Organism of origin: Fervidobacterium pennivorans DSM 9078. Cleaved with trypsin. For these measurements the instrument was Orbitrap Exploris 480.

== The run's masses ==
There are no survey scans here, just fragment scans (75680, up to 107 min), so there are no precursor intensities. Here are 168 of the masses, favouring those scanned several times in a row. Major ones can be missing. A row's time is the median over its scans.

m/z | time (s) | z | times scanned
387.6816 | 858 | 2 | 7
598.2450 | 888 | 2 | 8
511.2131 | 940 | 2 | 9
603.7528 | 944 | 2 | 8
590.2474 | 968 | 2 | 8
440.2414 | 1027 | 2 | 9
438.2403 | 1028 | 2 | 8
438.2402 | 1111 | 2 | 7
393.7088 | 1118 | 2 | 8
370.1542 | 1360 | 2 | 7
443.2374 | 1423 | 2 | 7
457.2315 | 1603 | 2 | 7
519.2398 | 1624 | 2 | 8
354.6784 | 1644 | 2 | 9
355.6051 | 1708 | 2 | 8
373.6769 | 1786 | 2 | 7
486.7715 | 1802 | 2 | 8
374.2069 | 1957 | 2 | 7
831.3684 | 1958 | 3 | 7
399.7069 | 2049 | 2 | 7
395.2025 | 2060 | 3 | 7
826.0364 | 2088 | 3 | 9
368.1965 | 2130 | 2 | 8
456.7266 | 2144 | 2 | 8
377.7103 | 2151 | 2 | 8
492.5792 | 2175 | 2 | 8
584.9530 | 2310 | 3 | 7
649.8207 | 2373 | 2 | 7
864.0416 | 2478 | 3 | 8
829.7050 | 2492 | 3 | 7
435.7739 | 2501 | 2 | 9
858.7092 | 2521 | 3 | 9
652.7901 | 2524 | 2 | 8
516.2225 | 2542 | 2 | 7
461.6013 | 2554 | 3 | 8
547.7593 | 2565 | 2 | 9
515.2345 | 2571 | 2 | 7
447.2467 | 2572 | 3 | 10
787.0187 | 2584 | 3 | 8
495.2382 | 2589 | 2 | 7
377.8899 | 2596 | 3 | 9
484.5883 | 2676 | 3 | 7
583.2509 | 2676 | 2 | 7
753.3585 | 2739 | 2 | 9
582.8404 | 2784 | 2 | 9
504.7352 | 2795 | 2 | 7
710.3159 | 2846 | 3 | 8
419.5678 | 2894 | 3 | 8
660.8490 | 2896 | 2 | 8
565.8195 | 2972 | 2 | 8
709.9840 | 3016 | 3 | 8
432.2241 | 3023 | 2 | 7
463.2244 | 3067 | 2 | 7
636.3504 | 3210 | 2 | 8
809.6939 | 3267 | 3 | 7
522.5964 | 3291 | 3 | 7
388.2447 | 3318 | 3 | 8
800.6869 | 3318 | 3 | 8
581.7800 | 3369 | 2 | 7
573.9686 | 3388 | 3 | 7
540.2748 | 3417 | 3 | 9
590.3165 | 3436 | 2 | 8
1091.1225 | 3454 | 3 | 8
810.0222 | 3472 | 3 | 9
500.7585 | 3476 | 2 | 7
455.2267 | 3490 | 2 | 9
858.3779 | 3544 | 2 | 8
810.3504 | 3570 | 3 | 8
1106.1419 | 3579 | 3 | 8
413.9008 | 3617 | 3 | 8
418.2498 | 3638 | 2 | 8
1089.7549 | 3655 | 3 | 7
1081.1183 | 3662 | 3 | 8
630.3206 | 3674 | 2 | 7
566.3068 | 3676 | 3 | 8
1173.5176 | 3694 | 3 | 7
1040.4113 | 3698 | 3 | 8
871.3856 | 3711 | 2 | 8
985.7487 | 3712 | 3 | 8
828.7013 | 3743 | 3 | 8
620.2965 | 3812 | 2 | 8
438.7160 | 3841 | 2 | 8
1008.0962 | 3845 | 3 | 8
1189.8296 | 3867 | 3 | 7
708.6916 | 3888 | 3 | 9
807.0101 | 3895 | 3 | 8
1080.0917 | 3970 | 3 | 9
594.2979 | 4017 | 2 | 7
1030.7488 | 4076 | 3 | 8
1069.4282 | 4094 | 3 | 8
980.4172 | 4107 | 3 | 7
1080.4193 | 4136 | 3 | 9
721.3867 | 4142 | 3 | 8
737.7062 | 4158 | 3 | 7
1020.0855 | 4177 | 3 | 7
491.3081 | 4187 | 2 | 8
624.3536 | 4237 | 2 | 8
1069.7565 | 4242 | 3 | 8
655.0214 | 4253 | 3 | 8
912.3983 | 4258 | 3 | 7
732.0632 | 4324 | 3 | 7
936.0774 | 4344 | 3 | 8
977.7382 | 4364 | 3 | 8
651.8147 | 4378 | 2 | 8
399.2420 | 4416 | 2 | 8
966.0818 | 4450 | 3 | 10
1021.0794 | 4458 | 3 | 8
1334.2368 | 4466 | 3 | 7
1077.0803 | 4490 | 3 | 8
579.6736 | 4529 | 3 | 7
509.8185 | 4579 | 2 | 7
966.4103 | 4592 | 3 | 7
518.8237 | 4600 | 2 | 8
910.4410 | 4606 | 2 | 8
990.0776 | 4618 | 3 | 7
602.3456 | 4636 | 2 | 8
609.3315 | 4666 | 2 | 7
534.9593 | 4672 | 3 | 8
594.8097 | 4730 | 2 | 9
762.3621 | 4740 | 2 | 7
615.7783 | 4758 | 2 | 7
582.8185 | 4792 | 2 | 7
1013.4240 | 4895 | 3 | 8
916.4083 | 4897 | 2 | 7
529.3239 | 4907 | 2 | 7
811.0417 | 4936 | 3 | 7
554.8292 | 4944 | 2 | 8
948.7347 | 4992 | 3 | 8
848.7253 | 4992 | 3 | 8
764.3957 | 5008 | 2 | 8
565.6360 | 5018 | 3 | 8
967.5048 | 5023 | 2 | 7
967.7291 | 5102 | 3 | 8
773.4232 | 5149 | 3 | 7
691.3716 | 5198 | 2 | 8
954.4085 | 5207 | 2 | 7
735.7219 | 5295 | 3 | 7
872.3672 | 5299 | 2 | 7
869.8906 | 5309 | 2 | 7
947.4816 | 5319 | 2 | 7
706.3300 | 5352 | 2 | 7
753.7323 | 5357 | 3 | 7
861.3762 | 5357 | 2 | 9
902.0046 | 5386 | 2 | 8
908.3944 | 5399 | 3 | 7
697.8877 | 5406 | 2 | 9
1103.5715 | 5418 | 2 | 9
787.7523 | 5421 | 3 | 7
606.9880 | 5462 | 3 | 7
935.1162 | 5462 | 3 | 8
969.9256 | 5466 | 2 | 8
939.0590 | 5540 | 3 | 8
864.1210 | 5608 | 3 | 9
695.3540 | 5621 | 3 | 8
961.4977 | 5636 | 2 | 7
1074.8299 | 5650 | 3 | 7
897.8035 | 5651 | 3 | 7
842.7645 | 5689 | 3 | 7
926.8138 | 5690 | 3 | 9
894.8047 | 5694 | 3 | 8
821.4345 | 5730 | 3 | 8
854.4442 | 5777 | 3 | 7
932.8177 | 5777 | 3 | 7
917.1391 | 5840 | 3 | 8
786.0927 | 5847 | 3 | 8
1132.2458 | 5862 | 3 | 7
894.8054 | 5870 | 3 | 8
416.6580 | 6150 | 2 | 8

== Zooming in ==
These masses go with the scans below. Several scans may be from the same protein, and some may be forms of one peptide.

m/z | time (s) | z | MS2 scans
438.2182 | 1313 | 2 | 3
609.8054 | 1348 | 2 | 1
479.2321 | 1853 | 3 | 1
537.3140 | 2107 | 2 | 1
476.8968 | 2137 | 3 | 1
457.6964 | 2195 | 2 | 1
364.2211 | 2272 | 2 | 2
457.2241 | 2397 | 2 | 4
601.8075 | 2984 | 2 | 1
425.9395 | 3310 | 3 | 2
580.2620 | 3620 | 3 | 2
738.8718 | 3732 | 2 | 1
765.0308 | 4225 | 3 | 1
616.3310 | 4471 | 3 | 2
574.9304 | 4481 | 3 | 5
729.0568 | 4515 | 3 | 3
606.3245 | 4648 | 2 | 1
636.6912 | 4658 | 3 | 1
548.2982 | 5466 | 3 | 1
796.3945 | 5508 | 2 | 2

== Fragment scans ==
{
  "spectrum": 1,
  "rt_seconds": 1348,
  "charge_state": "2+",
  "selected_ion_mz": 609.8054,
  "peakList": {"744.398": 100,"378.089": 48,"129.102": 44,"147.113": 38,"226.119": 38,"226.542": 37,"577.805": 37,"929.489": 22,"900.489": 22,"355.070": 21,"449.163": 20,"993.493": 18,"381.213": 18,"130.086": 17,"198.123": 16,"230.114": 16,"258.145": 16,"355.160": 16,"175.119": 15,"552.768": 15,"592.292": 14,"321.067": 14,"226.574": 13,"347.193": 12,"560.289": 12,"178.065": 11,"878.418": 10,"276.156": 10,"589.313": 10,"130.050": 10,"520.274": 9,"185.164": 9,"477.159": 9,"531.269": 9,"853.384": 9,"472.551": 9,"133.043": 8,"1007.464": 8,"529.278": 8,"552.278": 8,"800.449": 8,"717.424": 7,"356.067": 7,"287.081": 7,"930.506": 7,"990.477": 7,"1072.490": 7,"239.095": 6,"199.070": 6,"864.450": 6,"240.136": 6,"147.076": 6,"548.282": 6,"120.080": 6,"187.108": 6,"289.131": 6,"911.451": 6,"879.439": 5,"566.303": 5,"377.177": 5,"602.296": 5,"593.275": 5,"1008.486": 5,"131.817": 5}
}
Top hit: PQEM[Oxidation]KELAEK [high]
Explained peaks: 147.113 = y1+; 276.156 = y2+; 347.193 = y3+; 589.313 = y5+; 864.450 = y7+; 993.493 = y8+; 226.119 = b2+; 355.160 = b3+; 1072.490 = b9+; 129.102 = y1-H2O+; 130.086 = y1-NH3+; 258.145 = y2-H2O+; 800.449 = y7-CH4SO+; 929.489 = y8-CH4SO+; 552.278 = y9-H2O++; 552.768 = y9-NH3++; 198.123 = a2+; 577.805 = p-CH4SO++

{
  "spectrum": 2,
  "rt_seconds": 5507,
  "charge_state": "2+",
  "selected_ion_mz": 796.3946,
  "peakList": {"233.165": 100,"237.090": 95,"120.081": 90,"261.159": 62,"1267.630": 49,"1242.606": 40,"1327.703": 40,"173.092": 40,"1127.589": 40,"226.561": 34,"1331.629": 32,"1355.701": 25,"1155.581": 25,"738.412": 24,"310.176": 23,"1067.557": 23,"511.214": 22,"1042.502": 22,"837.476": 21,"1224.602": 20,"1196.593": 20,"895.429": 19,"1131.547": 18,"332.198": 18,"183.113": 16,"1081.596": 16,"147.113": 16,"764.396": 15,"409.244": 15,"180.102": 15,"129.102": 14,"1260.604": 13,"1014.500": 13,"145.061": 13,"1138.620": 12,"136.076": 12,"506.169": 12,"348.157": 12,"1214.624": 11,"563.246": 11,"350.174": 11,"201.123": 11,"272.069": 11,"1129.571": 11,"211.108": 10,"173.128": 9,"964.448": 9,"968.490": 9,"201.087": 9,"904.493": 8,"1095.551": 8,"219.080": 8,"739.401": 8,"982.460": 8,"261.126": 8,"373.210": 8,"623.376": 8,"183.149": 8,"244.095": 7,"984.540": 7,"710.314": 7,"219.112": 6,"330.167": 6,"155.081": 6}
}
Top hit: LFAEYDRFISLM[Oxidation]A [high]
Explained peaks: 237.090 = y2+; 350.174 = y3+; 968.490 = y8+; 1131.547 = y9+; 1260.604 = y10+; 1331.629 = y11+; 261.159 = b2+; 332.198 = b3+; 895.429 = b7+; 1042.502 = b8+; 1155.581 = b9+; 1242.606 = b10+; 1355.701 = b11+; 173.092 = y2-CH4SO+; 219.080 = y2-H2O+; 373.210 = y4-CH4SO+; 904.493 = y8-CH4SO+; 1067.557 = y9-CH4SO+; 1196.593 = y10-CH4SO+; 1267.630 = y11-CH4SO+; 1224.602 = b10-H2O+; 233.165 = a2+; 1014.500 = a8+; 1127.589 = a9+; 1214.624 = a10+; 1327.703 = a11+; 764.396 = p-CH4SO++; 173.128 = int IS-CO; 183.113 = int IS-H2O; 201.087 = int AE; 201.123 = int IS; 219.112 = int FA; 261.126 = int LM[Oxidation]; 348.157 = int FAE; 120.081 = imm(F); 136.076 = imm(Y)

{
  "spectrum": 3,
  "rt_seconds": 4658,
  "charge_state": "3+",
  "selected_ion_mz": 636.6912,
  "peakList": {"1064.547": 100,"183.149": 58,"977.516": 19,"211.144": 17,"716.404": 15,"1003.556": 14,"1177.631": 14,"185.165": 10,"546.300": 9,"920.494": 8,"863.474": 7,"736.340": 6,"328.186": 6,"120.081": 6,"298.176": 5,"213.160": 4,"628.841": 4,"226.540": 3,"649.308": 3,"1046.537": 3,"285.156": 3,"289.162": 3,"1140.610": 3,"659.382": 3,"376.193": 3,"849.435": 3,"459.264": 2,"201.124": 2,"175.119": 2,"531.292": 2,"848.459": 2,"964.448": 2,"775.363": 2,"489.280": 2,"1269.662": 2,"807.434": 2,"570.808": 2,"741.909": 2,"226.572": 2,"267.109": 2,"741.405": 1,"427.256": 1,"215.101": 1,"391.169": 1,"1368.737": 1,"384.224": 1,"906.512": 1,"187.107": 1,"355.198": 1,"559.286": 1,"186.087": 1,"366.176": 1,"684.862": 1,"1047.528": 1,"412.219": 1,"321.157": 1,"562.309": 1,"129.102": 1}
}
Top hit: VLDVIVEHPVYGEIIGR [fairly high]
Explained peaks: 175.119 = y1+; 807.434 = y7+; 906.512 = y8+; 1003.556 = y9+; 1140.610 = y10+; 570.808 = y10++; 1269.662 = y11+; 1368.737 = y12+; 684.862 = y12++; 741.405 = y13++; 848.459 = y15++; 213.160 = b2+; 328.186 = b3+; 427.256 = b4+; 562.309 = y10-NH3++; 185.165 = a2+; 741.909 = y13++ isotope

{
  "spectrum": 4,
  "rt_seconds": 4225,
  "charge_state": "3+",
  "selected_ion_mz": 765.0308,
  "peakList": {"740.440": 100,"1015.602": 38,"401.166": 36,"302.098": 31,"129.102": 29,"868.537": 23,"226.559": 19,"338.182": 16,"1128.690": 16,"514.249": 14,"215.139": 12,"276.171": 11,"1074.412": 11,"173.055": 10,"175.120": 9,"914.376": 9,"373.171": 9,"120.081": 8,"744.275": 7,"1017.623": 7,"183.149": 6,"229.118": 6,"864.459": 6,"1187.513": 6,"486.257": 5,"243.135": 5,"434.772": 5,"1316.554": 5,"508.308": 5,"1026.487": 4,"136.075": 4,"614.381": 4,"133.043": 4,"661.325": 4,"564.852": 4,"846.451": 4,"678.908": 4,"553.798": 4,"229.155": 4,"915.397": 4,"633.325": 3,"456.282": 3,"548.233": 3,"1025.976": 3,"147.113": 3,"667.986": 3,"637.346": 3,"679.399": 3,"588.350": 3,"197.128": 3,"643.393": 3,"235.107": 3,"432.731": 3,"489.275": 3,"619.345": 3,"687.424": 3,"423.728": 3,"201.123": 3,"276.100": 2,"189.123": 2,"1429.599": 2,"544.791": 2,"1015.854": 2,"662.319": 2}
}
Top hit: ELAEKGVHIEIC[Carbamidomethyl]GIC[Carbamidomethyl]MDYR [high]
Explained peaks: 175.120 = y1+; 338.182 = y2+; 744.275 = y5+; 914.376 = y7+; 1074.412 = y8+; 1187.513 = y9+; 1316.554 = y10+; 1025.976 = y17++; 243.135 = b2+; 864.459 = b8+; 432.731 = b8++; 489.275 = b9++; 553.798 = b10++; 846.451 = b8-H2O+; 423.728 = b8-H2O++; 544.791 = b10-H2O++; 215.139 = a2+; 133.043 = imm(C(cam)); 136.075 = imm(Y); 1026.487 = y17++ isotope

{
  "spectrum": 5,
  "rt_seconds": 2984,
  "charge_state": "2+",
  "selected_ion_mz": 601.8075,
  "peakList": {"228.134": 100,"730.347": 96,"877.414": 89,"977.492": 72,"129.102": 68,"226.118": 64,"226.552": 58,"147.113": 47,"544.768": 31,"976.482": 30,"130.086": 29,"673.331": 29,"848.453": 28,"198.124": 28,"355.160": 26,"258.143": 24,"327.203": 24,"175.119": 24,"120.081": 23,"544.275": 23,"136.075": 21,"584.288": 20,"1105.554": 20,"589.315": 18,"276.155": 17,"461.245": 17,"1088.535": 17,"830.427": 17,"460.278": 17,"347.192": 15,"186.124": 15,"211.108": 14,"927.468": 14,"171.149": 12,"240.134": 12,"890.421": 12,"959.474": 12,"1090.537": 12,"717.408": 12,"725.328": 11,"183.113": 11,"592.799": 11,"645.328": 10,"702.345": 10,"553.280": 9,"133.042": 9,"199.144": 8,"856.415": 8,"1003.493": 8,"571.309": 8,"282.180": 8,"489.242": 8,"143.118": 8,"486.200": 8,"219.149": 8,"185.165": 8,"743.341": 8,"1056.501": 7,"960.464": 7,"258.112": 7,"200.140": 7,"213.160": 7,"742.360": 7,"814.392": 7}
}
Compared with scan 1, the neutral mass is about 16.00 Da lighter. The peaks in common include scan 1's b2+, b3+, y1+, y2+, y3+ and y5+. Moved by the same mass: scan 1's b9+ to 1056.501, y7+ to 848.453, y8+ to 977.492.
Top hit: PQEMKELAEK [high]
Explained peaks: 147.113 = y1+; 276.155 = y2+; 347.192 = y3+; 460.278 = y4+; 589.315 = y5+; 717.408 = y6+; 848.453 = y7+; 977.492 = y8+; 1105.554 = y9+; 553.280 = y9++; 226.118 = b2+; 355.160 = b3+; 486.200 = b4+; 743.341 = b6+; 856.415 = b7+; 1056.501 = b9+; 129.102 = y1-H2O+; 130.086 = y1-NH3+; 258.143 = y2-H2O+; 571.309 = y5-H2O+; 960.464 = y8-NH3+; 1088.535 = y9-NH3+; 544.275 = y9-H2O++; 544.768 = y9-NH3++; 725.328 = b6-H2O+; 198.124 = a2+; 592.799 = p-H2O++

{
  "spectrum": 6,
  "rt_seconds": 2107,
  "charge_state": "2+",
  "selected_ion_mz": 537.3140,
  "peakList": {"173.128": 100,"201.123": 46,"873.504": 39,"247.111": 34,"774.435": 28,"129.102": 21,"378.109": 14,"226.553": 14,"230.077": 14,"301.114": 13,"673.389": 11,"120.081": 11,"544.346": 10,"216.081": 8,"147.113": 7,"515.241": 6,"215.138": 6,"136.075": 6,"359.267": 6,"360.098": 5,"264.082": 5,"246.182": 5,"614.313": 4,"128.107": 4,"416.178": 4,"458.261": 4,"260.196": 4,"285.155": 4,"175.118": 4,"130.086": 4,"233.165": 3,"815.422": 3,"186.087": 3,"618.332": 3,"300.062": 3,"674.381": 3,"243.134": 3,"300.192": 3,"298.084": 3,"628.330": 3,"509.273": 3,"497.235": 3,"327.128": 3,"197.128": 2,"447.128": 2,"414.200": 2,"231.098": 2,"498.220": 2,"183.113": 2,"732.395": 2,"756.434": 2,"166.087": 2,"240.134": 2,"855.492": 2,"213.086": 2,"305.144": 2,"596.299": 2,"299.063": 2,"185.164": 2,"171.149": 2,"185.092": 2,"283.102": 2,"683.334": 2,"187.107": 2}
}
Top hit: TVVTEGQVLK [high]
Explained peaks: 147.113 = y1+; 260.196 = y2+; 359.267 = y3+; 544.346 = y5+; 673.389 = y6+; 774.435 = y7+; 873.504 = y8+; 201.123 = b2+; 300.192 = b3+; 129.102 = y1-H2O+; 130.086 = y1-NH3+; 855.492 = y8-H2O+; 183.113 = b2-H2O+; 173.128 = a2+; 186.087 = int GQ; 213.086 = int TE-H2O; 231.098 = int TE; 285.155 = int GQV; 414.200 = int EGQV; 416.178 = int TEGQ

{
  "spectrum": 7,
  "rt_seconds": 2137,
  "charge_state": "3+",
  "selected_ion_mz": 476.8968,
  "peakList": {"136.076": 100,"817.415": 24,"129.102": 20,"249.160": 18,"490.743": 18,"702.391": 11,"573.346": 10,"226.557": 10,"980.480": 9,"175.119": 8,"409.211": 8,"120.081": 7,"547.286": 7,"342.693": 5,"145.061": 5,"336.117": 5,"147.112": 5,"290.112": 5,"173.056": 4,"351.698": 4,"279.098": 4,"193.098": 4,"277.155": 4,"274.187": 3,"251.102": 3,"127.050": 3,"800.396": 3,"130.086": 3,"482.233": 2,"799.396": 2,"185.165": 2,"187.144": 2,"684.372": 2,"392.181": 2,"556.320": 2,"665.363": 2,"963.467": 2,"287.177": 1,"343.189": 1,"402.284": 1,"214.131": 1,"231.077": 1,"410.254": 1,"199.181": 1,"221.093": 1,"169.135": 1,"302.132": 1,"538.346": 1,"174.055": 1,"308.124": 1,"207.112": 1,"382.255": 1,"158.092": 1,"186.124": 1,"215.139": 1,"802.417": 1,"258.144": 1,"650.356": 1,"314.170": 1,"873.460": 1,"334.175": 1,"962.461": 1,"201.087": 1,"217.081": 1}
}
Top hit: DGYLYDEGNKVR [high]
Explained peaks: 175.119 = y1+; 274.187 = y2+; 402.284 = y3+; 573.346 = y5+; 287.177 = y5++; 702.391 = y6+; 351.698 = y6++; 817.415 = y7+; 409.211 = y7++; 980.480 = y8+; 490.743 = y8++; 547.286 = y9++; 173.056 = b2+; 336.117 = b3+; 158.092 = y1-NH3+; 556.320 = y5-NH3+; 684.372 = y6-H2O+; 342.693 = y6-H2O++; 343.189 = y6-NH3++; 800.396 = y7-NH3+; 962.461 = y8-H2O+; 482.233 = y8-NH3++; 145.061 = a2+; 308.124 = a3+; 193.098 = int GY-CO; 221.093 = int GY; 249.160 = int YL-CO; 251.102 = int YD-CO; 277.155 = int YL; 279.098 = int YD; 334.175 = int GYL; 392.181 = int LYD; 136.076 = imm(Y)

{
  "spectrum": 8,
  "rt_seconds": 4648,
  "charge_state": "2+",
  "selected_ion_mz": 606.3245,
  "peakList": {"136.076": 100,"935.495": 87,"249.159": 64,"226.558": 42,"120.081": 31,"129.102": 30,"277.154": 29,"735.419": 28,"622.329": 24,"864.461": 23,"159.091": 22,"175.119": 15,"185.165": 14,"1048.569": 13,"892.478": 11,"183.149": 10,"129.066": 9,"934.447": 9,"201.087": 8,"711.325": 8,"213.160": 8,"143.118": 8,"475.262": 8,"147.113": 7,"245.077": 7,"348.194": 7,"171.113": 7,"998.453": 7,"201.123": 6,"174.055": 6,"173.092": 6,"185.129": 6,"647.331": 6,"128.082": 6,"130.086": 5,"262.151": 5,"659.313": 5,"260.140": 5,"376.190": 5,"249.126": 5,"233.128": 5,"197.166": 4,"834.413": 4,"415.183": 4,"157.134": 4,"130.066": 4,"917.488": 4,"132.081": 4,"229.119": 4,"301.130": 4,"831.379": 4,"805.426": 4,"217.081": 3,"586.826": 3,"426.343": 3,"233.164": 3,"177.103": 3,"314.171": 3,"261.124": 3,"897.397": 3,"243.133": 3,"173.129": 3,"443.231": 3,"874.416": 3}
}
Top hit: YLAELFNVSR [high]
Explained peaks: 175.119 = y1+; 262.151 = y2+; 475.262 = y4+; 622.329 = y5+; 735.419 = y6+; 864.461 = y7+; 935.495 = y8+; 1048.569 = y9+; 277.154 = b2+; 348.194 = b3+; 917.488 = y8-H2O+; 834.413 = b7-NH3+; 249.159 = a2+; 157.134 = int LA-CO; 173.092 = int AE-CO; 185.129 = int LA; 201.087 = int AE; 243.133 = int EL; 314.171 = int LAE; 120.081 = imm(F); 136.076 = imm(Y)

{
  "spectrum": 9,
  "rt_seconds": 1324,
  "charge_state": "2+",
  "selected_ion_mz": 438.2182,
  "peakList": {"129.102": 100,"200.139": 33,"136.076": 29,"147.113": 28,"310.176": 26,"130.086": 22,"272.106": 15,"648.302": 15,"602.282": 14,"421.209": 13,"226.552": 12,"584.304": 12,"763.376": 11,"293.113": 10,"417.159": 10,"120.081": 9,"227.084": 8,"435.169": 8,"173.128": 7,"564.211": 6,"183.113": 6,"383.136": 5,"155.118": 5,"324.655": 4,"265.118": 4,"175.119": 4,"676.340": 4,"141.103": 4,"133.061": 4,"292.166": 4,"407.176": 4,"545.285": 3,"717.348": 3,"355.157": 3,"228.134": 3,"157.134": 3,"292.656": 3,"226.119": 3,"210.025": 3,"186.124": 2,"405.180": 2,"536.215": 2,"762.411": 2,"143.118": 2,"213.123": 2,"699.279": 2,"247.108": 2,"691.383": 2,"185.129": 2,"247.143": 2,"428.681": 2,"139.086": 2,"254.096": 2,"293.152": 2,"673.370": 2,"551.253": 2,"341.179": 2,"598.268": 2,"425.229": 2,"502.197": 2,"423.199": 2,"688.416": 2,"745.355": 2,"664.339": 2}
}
Top hit: NIPQEM[Oxidation]K [fairly high]
Explained peaks: 147.113 = y1+; 551.253 = y4+; 648.302 = y5+; 324.655 = y5++; 228.134 = b2+; 129.102 = y1-H2O+; 130.086 = y1-NH3+; 405.180 = y3-H2O+; 584.304 = y5-CH4SO+; 292.656 = y5-CH4SO++; 200.139 = a2+; 502.197 = int PQEM[Oxidation]

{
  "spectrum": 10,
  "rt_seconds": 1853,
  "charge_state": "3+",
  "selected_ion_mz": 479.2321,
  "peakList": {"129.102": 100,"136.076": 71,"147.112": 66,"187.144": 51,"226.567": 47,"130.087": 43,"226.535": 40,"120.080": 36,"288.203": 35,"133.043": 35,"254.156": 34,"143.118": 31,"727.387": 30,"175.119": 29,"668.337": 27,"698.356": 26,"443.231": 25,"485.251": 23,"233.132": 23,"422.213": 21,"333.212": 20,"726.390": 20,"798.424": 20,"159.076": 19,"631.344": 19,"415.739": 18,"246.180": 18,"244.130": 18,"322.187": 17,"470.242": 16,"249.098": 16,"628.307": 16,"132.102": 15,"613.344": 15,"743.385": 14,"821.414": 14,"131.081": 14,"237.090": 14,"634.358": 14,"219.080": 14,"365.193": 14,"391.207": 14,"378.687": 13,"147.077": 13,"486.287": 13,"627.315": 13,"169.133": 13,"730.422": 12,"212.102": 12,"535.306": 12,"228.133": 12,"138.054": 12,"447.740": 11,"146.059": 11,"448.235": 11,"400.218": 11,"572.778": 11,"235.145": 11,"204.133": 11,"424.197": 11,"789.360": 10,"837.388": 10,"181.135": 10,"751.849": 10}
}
Top hit: unidentified

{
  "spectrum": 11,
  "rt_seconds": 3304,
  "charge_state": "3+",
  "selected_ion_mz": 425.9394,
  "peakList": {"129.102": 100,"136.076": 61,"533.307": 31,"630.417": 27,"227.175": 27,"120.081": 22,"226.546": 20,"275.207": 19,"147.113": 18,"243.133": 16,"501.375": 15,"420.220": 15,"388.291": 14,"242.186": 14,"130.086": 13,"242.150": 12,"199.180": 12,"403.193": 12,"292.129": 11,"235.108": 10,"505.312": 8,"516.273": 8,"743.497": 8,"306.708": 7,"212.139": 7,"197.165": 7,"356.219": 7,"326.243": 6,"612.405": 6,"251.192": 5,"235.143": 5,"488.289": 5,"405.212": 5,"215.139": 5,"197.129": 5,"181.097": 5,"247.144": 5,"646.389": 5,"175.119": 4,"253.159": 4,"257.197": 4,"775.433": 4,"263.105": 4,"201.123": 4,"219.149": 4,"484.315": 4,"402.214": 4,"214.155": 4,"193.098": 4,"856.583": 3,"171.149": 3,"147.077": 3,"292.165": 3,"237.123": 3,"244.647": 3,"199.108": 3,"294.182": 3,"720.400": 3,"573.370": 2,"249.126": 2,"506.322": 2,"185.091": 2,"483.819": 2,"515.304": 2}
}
Top hit: KYQILELLKK [high]
Explained peaks: 147.113 = y1+; 275.207 = y2+; 388.291 = y3+; 501.375 = y4+; 251.192 = y4++; 630.417 = y5+; 743.497 = y6+; 856.583 = y7+; 292.165 = b2+; 420.220 = b3+; 533.307 = b4+; 646.389 = b5+; 775.433 = b6+; 129.102 = y1-H2O+; 130.086 = y1-NH3+; 257.197 = y2-H2O+; 612.405 = y5-H2O+; 306.708 = y5-H2O++; 483.819 = y8-H2O++; 484.315 = y8-NH3++; 402.214 = b3-H2O+; 403.193 = b3-NH3+; 505.312 = a4+; 199.180 = int IL-CO; 214.155 = int QI-CO; 215.139 = int LE-CO; 227.175 = int IL; 242.150 = int QI; 242.186 = int LK; 243.133 = int LE; 292.129 = int YQ; 356.219 = int ILE; 405.212 = int YQI; 136.076 = imm(Y)

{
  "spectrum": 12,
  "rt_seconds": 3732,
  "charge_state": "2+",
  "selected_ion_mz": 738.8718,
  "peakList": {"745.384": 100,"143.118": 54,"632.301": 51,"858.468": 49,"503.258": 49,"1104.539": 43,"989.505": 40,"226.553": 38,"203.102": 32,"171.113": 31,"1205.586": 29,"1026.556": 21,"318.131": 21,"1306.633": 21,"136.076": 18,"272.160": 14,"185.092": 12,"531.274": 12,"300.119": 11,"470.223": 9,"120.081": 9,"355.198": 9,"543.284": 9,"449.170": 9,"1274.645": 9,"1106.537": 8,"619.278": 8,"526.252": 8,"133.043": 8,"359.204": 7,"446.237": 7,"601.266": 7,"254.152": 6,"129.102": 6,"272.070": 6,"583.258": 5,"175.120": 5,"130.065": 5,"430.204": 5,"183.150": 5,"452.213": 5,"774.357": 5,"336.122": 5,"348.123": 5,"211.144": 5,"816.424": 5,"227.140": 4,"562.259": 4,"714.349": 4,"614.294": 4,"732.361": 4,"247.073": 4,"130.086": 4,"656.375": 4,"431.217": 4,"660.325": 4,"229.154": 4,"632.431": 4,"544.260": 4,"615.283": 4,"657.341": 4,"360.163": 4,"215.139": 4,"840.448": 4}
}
Top hit: GITTDMIIEGSRPS [high]
Explained peaks: 203.102 = y2+; 359.204 = y3+; 446.237 = y4+; 503.258 = y5+; 632.301 = y6+; 745.384 = y7+; 858.468 = y8+; 989.505 = y9+; 1104.539 = y10+; 1205.586 = y11+; 1306.633 = y12+; 171.113 = b2+; 272.160 = b3+; 619.278 = b6+; 732.361 = b7+; 1274.645 = b12+; 185.092 = y2-H2O+; 614.294 = y6-H2O+; 544.260 = y10-NH3++; 254.152 = b3-H2O+; 355.198 = b4-H2O+; 470.223 = b5-H2O+; 601.266 = b6-H2O+; 714.349 = b7-H2O+; 143.118 = a2+; 215.139 = int IT; 247.073 = int DM; 300.119 = int TTD-H2O; 318.131 = int TTD; 348.123 = int TDM; 430.204 = int EGSR; 431.217 = int ITTD; 449.170 = int TTDM

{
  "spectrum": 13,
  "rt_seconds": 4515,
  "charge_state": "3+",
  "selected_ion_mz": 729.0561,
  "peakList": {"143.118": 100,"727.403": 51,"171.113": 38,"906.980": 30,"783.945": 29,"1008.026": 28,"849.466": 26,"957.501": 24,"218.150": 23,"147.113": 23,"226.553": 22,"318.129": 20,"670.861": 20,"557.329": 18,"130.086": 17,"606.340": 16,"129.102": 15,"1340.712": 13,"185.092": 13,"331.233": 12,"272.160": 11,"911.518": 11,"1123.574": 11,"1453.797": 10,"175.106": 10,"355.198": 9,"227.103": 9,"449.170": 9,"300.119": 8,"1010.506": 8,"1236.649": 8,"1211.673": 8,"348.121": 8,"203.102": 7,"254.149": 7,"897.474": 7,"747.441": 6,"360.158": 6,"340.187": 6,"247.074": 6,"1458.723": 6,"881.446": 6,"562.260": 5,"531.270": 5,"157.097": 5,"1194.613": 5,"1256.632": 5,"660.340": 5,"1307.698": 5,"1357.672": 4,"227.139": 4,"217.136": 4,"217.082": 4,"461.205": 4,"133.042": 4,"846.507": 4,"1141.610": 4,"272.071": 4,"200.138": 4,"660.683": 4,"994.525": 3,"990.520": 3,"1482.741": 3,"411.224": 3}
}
Relative to scan 12, the neutral mass is about 708.42 Da heavier. The peaks in common include that scan's b2+ and b3+. Shifted by that mass: scan 12's y2+ to 911.518 (y9+ here), y5+ to 1211.673 (y12+ here), y6+ to 1340.712 (y13+ here), y7+ to 1453.797 (y14+ here).
Top hit: GITTDMIIEGSRPSGLPELAK [high]
Explained peaks: 147.113 = y1+; 218.150 = y2+; 331.233 = y3+; 557.329 = y5+; 911.518 = y9+; 1211.673 = y12+; 606.340 = y12++; 1340.712 = y13+; 670.861 = y13++; 1453.797 = y14+; 727.403 = y14++; 783.945 = y15++; 849.466 = y16++; 906.980 = y17++; 957.501 = y18++; 1008.026 = y19++; 171.113 = b2+; 272.160 = b3+; 1458.723 = b14+; 129.102 = y1-H2O+; 130.086 = y1-NH3+; 200.138 = y2-H2O+; 254.149 = b3-H2O+; 355.198 = b4-H2O+; 1256.632 = b12-H2O+; 143.118 = a2+; 157.097 = int PS-CO; 175.106 = int TT-CO; 185.092 = int PS; 203.102 = int TT; 217.082 = int TD; 227.103 = int PE; 247.074 = int DM; 300.119 = int TTD-H2O; 318.129 = int TTD; 340.187 = int LPE; 348.121 = int TDM; 360.158 = int DMI; 411.224 = int PELA; 449.170 = int TTDM; 461.205 = int TDMI

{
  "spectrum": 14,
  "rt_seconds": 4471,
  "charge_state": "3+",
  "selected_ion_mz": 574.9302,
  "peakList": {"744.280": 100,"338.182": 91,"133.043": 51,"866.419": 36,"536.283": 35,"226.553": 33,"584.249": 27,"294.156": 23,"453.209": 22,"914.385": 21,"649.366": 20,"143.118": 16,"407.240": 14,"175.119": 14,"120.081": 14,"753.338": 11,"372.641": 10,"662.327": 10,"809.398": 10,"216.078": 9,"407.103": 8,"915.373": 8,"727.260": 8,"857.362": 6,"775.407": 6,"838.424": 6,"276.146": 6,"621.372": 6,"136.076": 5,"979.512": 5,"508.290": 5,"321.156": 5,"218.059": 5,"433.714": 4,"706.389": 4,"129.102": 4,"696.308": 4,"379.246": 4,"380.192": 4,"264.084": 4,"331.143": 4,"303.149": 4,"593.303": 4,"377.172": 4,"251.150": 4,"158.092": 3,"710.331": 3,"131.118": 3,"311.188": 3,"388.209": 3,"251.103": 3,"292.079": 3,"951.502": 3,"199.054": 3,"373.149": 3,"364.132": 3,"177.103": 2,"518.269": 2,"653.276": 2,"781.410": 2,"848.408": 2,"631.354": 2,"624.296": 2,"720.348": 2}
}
Relative to scan 4, the neutral mass is about 570.30 Da lighter. Recurring here: that scan's y1+, y2+, y5+ and y7+. Moved by the same mass: scan 4's b8+ to 294.156 (b3+ here).
Top hit: GVHIEIC[Carbamidomethyl]GIC[Carbamidomethyl]MDYR [high]
Explained peaks: 175.119 = y1+; 338.182 = y2+; 453.209 = y3+; 584.249 = y4+; 744.280 = y5+; 372.641 = y5++; 857.362 = y6+; 914.385 = y7+; 294.156 = b3+; 407.240 = b4+; 536.283 = b5+; 649.366 = b6+; 809.398 = b7+; 866.419 = b8+; 433.714 = b8++; 158.092 = y1-NH3+; 321.156 = y2-NH3+; 727.260 = y5-NH3+; 364.132 = y5-NH3++; 276.146 = b3-H2O+; 518.269 = b5-H2O+; 631.354 = b6-H2O+; 848.408 = b8-H2O+; 129.102 = a2+; 379.246 = a4+; 508.290 = a5+; 621.372 = a6+; 838.424 = a8+; 218.059 = int C[Carbamidomethyl]G; 251.150 = int HI; 264.084 = int C[Carbamidomethyl]M-CO; 292.079 = int C[Carbamidomethyl]M; 331.143 = int IC[Carbamidomethyl]G; 380.192 = int HIE; 407.103 = int C[Carbamidomethyl]MD; 133.043 = imm(C(cam)); 136.076 = imm(Y)

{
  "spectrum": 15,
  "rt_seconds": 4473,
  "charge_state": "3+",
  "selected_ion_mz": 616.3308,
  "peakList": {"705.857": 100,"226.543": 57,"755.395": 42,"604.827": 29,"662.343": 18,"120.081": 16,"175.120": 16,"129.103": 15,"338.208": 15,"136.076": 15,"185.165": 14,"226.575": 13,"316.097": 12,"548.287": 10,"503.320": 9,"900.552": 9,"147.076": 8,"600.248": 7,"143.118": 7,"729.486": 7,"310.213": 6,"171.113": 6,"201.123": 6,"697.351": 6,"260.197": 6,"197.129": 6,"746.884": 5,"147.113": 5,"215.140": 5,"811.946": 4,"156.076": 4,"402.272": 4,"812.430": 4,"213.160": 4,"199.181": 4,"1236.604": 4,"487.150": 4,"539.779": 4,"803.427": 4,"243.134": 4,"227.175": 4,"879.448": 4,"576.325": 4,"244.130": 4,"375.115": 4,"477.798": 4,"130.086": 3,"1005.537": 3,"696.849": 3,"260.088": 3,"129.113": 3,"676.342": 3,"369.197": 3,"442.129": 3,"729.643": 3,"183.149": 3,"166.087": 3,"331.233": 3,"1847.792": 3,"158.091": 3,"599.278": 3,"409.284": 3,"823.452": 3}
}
Top hit: [Gln->pyro-Glu]-QIIVSDIAQLREEGHR [high]
Explained peaks: 175.120 = y1+; 369.197 = y3+; 548.287 = y9++; 604.827 = y10++; 662.343 = y11++; 705.857 = y12++; 755.395 = y13++; 811.946 = y14++; 338.208 = b3+; 823.452 = b8+; 158.091 = y1-NH3+; 879.448 = y7-NH3+; 539.779 = y9-NH3++; 696.849 = y12-H2O++; 697.351 = y12-NH3++; 746.884 = y13-NH3++; 803.427 = y14-NH3++; 197.129 = a2+; 310.213 = a3+; 185.165 = int IV-CO; 199.181 = int II-CO; 213.160 = int IV; 227.175 = int II; 129.113 = imm(R)
Probable co-eluting peptide: EGM[Oxidation]GNIITAALK, 2+, precursor 617.33. Ions: 147.113 = y1+; 260.197 = y2+; 331.233 = y3+; 402.272 = y4+; 503.320 = y5+; 729.486 = y7+; 900.552 = y9+

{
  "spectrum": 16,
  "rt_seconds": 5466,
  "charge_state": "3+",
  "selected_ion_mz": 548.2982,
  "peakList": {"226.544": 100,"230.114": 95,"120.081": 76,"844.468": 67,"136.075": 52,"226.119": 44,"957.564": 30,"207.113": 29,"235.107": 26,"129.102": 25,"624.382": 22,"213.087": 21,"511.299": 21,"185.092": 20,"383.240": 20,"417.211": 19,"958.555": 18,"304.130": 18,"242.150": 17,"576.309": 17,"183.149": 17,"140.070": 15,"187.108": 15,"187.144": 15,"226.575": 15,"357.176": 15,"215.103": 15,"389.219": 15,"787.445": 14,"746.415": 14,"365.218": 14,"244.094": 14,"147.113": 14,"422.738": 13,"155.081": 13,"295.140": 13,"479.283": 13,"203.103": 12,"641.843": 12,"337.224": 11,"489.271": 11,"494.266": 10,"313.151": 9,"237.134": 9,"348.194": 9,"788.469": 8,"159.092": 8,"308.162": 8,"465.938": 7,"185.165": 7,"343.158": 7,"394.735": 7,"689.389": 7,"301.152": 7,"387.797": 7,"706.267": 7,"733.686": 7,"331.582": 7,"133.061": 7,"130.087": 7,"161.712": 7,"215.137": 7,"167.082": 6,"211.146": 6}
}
Top hit: ETLQDVLGYIQHVK [high]
Explained peaks: 147.113 = y1+; 383.240 = y3+; 511.299 = y4+; 624.382 = y5+; 787.445 = y6+; 844.468 = y7+; 422.738 = y7++; 479.283 = y8++; 129.102 = y1-H2O+; 130.087 = y1-NH3+; 641.843 = y11-NH3++; 213.087 = b2-H2O+; 203.103 = a2+; 357.176 = int LQD; 136.075 = imm(Y)

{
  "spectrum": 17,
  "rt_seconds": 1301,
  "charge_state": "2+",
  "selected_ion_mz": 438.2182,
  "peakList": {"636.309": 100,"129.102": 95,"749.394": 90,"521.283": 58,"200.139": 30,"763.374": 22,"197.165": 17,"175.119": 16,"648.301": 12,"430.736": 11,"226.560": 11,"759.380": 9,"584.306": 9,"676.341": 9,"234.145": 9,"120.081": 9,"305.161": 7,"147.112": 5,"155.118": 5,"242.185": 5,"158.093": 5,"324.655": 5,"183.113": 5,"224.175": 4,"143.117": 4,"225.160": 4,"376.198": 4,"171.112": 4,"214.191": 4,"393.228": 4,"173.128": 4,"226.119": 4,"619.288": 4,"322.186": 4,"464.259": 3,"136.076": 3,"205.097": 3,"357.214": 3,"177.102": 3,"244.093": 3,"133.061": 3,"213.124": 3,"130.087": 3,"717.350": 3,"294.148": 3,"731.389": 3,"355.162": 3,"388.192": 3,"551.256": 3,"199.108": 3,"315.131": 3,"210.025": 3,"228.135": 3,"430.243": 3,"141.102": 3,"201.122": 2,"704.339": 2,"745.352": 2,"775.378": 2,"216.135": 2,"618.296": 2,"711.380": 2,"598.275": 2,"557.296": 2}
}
Same precursor as scan 9 and at about the same time. Recurring here: that scan's b2+, y1+, y4+, y5+ and y5++.
Top hit: NIPQEM[Oxidation]K [fairly high]
Explained peaks: 147.112 = y1+; 294.148 = y2+; 551.256 = y4+; 648.301 = y5+; 324.655 = y5++; 228.135 = b2+; 129.102 = y1-H2O+; 130.087 = y1-NH3+; 584.306 = y5-CH4SO+; 200.139 = a2+

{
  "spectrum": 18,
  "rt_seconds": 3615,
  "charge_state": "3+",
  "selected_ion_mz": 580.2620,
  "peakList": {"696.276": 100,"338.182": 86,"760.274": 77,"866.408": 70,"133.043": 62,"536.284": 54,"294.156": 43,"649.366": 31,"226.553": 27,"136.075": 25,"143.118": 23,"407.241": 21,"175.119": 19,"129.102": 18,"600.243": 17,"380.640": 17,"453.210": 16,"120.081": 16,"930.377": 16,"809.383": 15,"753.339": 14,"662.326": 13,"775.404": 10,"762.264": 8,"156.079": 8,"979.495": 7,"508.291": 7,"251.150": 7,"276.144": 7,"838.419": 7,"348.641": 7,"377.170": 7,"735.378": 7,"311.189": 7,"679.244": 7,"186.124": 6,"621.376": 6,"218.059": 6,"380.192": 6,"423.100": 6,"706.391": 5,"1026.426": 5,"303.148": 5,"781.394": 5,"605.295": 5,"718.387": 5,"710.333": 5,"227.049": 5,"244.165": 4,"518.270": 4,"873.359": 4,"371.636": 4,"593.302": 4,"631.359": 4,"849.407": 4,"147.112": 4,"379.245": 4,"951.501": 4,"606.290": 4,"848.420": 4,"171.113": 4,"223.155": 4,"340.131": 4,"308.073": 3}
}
Relative to scan 14, this peptide measures about 16.00 Da heavier. Recurring here: that scan's b3+, b4+, b5+, b6+, y1+, y2+ and y3+. Shifted by that mass, divided by the ion's charge: that scan's y4+ to 600.243, y5+ to 760.274, y5++ to 380.640, y6+ to 873.359, y7+ to 930.377.
Top hit: GVHIEIC[Carbamidomethyl]GIC[Carbamidomethyl]M[Oxidation]DYR [high]
Explained peaks: 175.119 = y1+; 338.182 = y2+; 453.210 = y3+; 600.243 = y4+; 760.274 = y5+; 380.640 = y5++; 873.359 = y6+; 930.377 = y7+; 294.156 = b3+; 407.241 = b4+; 536.284 = b5+; 649.366 = b6+; 979.495 = b9+; 696.276 = y5-CH4SO+; 348.641 = y5-CH4SO++; 371.636 = y5-H2O++; 276.144 = b3-H2O+; 518.270 = b5-H2O+; 631.359 = b6-H2O+; 129.102 = a2+; 379.245 = a4+; 508.291 = a5+; 951.501 = a9+; 143.118 = int GI-CO; 171.113 = int GI; 218.059 = int C[Carbamidomethyl]G; 223.155 = int HI-CO; 251.150 = int HI; 308.073 = int C[Carbamidomethyl]M[Oxidation]; 380.192 = int HIE; 423.100 = int C[Carbamidomethyl]M[Oxidation]D; 133.043 = imm(C(cam)); 136.075 = imm(Y)

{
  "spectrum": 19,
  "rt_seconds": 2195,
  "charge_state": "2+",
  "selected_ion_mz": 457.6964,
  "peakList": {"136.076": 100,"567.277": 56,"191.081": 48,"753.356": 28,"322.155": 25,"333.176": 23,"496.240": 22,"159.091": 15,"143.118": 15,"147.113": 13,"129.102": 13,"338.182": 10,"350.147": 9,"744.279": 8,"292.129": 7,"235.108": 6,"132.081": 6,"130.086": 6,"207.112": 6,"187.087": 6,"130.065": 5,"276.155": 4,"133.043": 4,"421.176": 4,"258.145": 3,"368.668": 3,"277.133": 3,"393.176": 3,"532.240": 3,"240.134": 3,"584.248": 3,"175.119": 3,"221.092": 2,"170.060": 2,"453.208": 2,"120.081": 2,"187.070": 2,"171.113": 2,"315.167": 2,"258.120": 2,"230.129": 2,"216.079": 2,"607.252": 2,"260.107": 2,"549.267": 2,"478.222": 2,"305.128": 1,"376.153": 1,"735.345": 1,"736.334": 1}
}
Relative to scan 14, this peptide measures about 808.39 Da lighter. Shared peaks include scan 14's y1+, y2+, y3+, y4+ and y5+.
Top hit: GIC[Carbamidomethyl]MDYR [medium]
Explained peaks: 175.119 = y1+; 338.182 = y2+; 453.208 = y3+; 584.248 = y4+; 744.279 = y5+; 171.113 = b2+; 143.118 = a2+; 133.043 = imm(C(cam)); 136.076 = imm(Y)

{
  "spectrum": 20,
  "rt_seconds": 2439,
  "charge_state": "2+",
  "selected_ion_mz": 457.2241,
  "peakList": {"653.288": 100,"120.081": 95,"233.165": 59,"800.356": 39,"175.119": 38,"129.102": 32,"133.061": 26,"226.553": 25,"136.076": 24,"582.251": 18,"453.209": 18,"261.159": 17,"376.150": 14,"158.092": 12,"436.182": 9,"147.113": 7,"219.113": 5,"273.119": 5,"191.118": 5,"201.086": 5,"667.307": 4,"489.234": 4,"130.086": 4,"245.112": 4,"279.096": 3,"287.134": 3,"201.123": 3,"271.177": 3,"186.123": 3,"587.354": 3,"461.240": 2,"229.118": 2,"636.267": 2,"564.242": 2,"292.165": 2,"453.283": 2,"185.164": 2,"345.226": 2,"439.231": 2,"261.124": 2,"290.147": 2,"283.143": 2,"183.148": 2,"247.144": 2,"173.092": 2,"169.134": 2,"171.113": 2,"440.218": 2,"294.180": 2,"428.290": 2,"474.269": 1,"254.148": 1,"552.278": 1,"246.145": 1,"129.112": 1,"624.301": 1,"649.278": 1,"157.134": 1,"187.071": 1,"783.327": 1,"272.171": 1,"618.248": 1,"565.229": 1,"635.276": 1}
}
Relative to scan 2, this peptide measures about 678.34 Da lighter. Shared peaks include scan 2's b2+. Moved by the same mass: that scan's y8+ to 290.147 (y2+ here), y9+ to 453.209 (y3+ here), y10+ to 582.251 (y4+ here), y11+ to 653.288 (y5+ here).
Top hit: LFAEYDR [high]
Explained peaks: 175.119 = y1+; 290.147 = y2+; 453.209 = y3+; 582.251 = y4+; 653.288 = y5+; 800.356 = y6+; 261.159 = b2+; 461.240 = b4+; 624.301 = b5+; 158.092 = y1-NH3+; 273.119 = y2-NH3+; 436.182 = y3-NH3+; 564.242 = y4-H2O+; 565.229 = y4-NH3+; 635.276 = y5-H2O+; 636.267 = y5-NH3+; 783.327 = y6-NH3+; 233.165 = a2+; 173.092 = int AE-CO; 191.118 = int FA-CO; 201.086 = int AE; 219.113 = int FA; 279.096 = int YD; 120.081 = imm(F); 129.112 = imm(R); 136.076 = imm(Y)

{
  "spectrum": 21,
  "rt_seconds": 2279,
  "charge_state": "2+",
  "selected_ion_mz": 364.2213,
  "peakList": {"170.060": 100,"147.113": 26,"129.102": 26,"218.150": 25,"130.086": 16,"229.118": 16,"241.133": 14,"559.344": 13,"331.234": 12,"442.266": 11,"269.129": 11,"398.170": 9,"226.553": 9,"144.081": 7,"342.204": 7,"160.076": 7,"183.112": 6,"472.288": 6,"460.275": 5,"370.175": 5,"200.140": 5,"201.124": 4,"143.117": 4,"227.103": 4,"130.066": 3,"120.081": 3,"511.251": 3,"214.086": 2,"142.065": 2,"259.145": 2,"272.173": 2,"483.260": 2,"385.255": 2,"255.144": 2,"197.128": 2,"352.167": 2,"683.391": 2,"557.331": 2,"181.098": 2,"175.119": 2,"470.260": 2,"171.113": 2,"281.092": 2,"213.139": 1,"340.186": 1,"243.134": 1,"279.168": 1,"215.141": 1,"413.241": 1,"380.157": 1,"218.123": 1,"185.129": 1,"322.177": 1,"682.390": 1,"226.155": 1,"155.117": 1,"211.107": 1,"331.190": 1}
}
Relative to scan 13, this peptide measures about 1457.72 Da lighter. The peaks in common include that scan's b2+, y1+, y2+, y3+ and y5+. Moved by the same mass, divided by the ion's charge: scan 13's y19++ to 279.168 (y5++ here).
Top hit: GLPELAK [high]
Explained peaks: 147.113 = y1+; 218.150 = y2+; 331.234 = y3+; 460.275 = y4+; 557.331 = y5+; 279.168 = y5++; 171.113 = b2+; 129.102 = y1-H2O+; 130.086 = y1-NH3+; 200.140 = y2-H2O+; 201.124 = y2-NH3+; 442.266 = y4-H2O+; 143.117 = a2+; 322.177 = int LPE-H2O; 340.186 = int LPE

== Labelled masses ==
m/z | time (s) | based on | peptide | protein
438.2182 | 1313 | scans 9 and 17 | NIPQEM[Oxidation]K | Uncharacterized protein (H9UBQ2)
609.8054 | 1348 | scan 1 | PQEM[Oxidation]KELAEK | Uncharacterized protein (H9UBQ2)
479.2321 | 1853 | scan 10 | unassigned | -
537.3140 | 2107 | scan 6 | TVVTEGQVLK | Uncharacterized protein (H9UC97)
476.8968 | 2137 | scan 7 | DGYLYDEGNKVR | Small molecule binding protein (Contains 3H domain) (H9UBY2)
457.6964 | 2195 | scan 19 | GIC[Carbamidomethyl]MDYR (uncertain) | Uncharacterized protein (H9UBQ2), if the peptide is right
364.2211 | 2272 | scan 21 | GLPELAK | Uncharacterized protein (H9UBQ2)
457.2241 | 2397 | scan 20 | LFAEYDR | Uncharacterized protein (H9UBQ2)
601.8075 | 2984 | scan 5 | PQEMKELAEK | Uncharacterized protein (H9UBQ2)
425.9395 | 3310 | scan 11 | KYQILELLKK | Small molecule binding protein (Contains 3H domain) (H9UBY2)
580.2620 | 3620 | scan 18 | GVHIEIC[Carbamidomethyl]GIC[Carbamidomethyl]M[Oxidation]DYR | Uncharacterized protein (H9UBQ2)
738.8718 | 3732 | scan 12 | GITTDMIIEGSRPS | Uncharacterized protein (H9UBQ2)
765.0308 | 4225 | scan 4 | ELAEKGVHIEIC[Carbamidomethyl]GIC[Carbamidomethyl]MDYR | Uncharacterized protein (H9UBQ2)
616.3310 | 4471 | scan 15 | [Gln->pyro-Glu]-QIIVSDIAQLREEGHR | Small molecule binding protein (Contains 3H domain) (H9UBY2)
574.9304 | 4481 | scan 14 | GVHIEIC[Carbamidomethyl]GIC[Carbamidomethyl]MDYR | Uncharacterized protein (H9UBQ2)
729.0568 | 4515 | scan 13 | GITTDMIIEGSRPSGLPELAK | Uncharacterized protein (H9UBQ2)
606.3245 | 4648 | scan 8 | YLAELFNVSR | Small molecule binding protein (Contains 3H domain) (H9UBY2)
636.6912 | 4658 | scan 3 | VLDVIVEHPVYGEIIGR | Small molecule binding protein (Contains 3H domain) (H9UBY2)
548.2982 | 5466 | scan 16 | ETLQDVLGYIQHVK | Uncharacterized protein (H9UC97)
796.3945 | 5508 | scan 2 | LFAEYDRFISLM[Oxidation]A | Uncharacterized protein (H9UBQ2)

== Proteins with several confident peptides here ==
- Scans 1, 2, 4, 5, 9, 12, 13, 14, 17, 18, 20 and 21: 9 peptides of Uncharacterized protein (Ferpe_0829, H9UBQ2). These scans cover residues 58-117 of its 117 residues. Scan 19 may belong here too.
- Scans 3, 7, 8, 11 and 15: 5 peptides of Small molecule binding protein (Contains 3H domain) (Ferpe_0914, H9UBY2). These scans cover residues 4-13, 22-47, 53-64 and 90-106 of its 177 residues.
- Scans 6 and 16: 2 peptides of Uncharacterized protein (Ferpe_1032, H9UC97). These scans cover residues 27-36 and 77-90 of its 197 residues.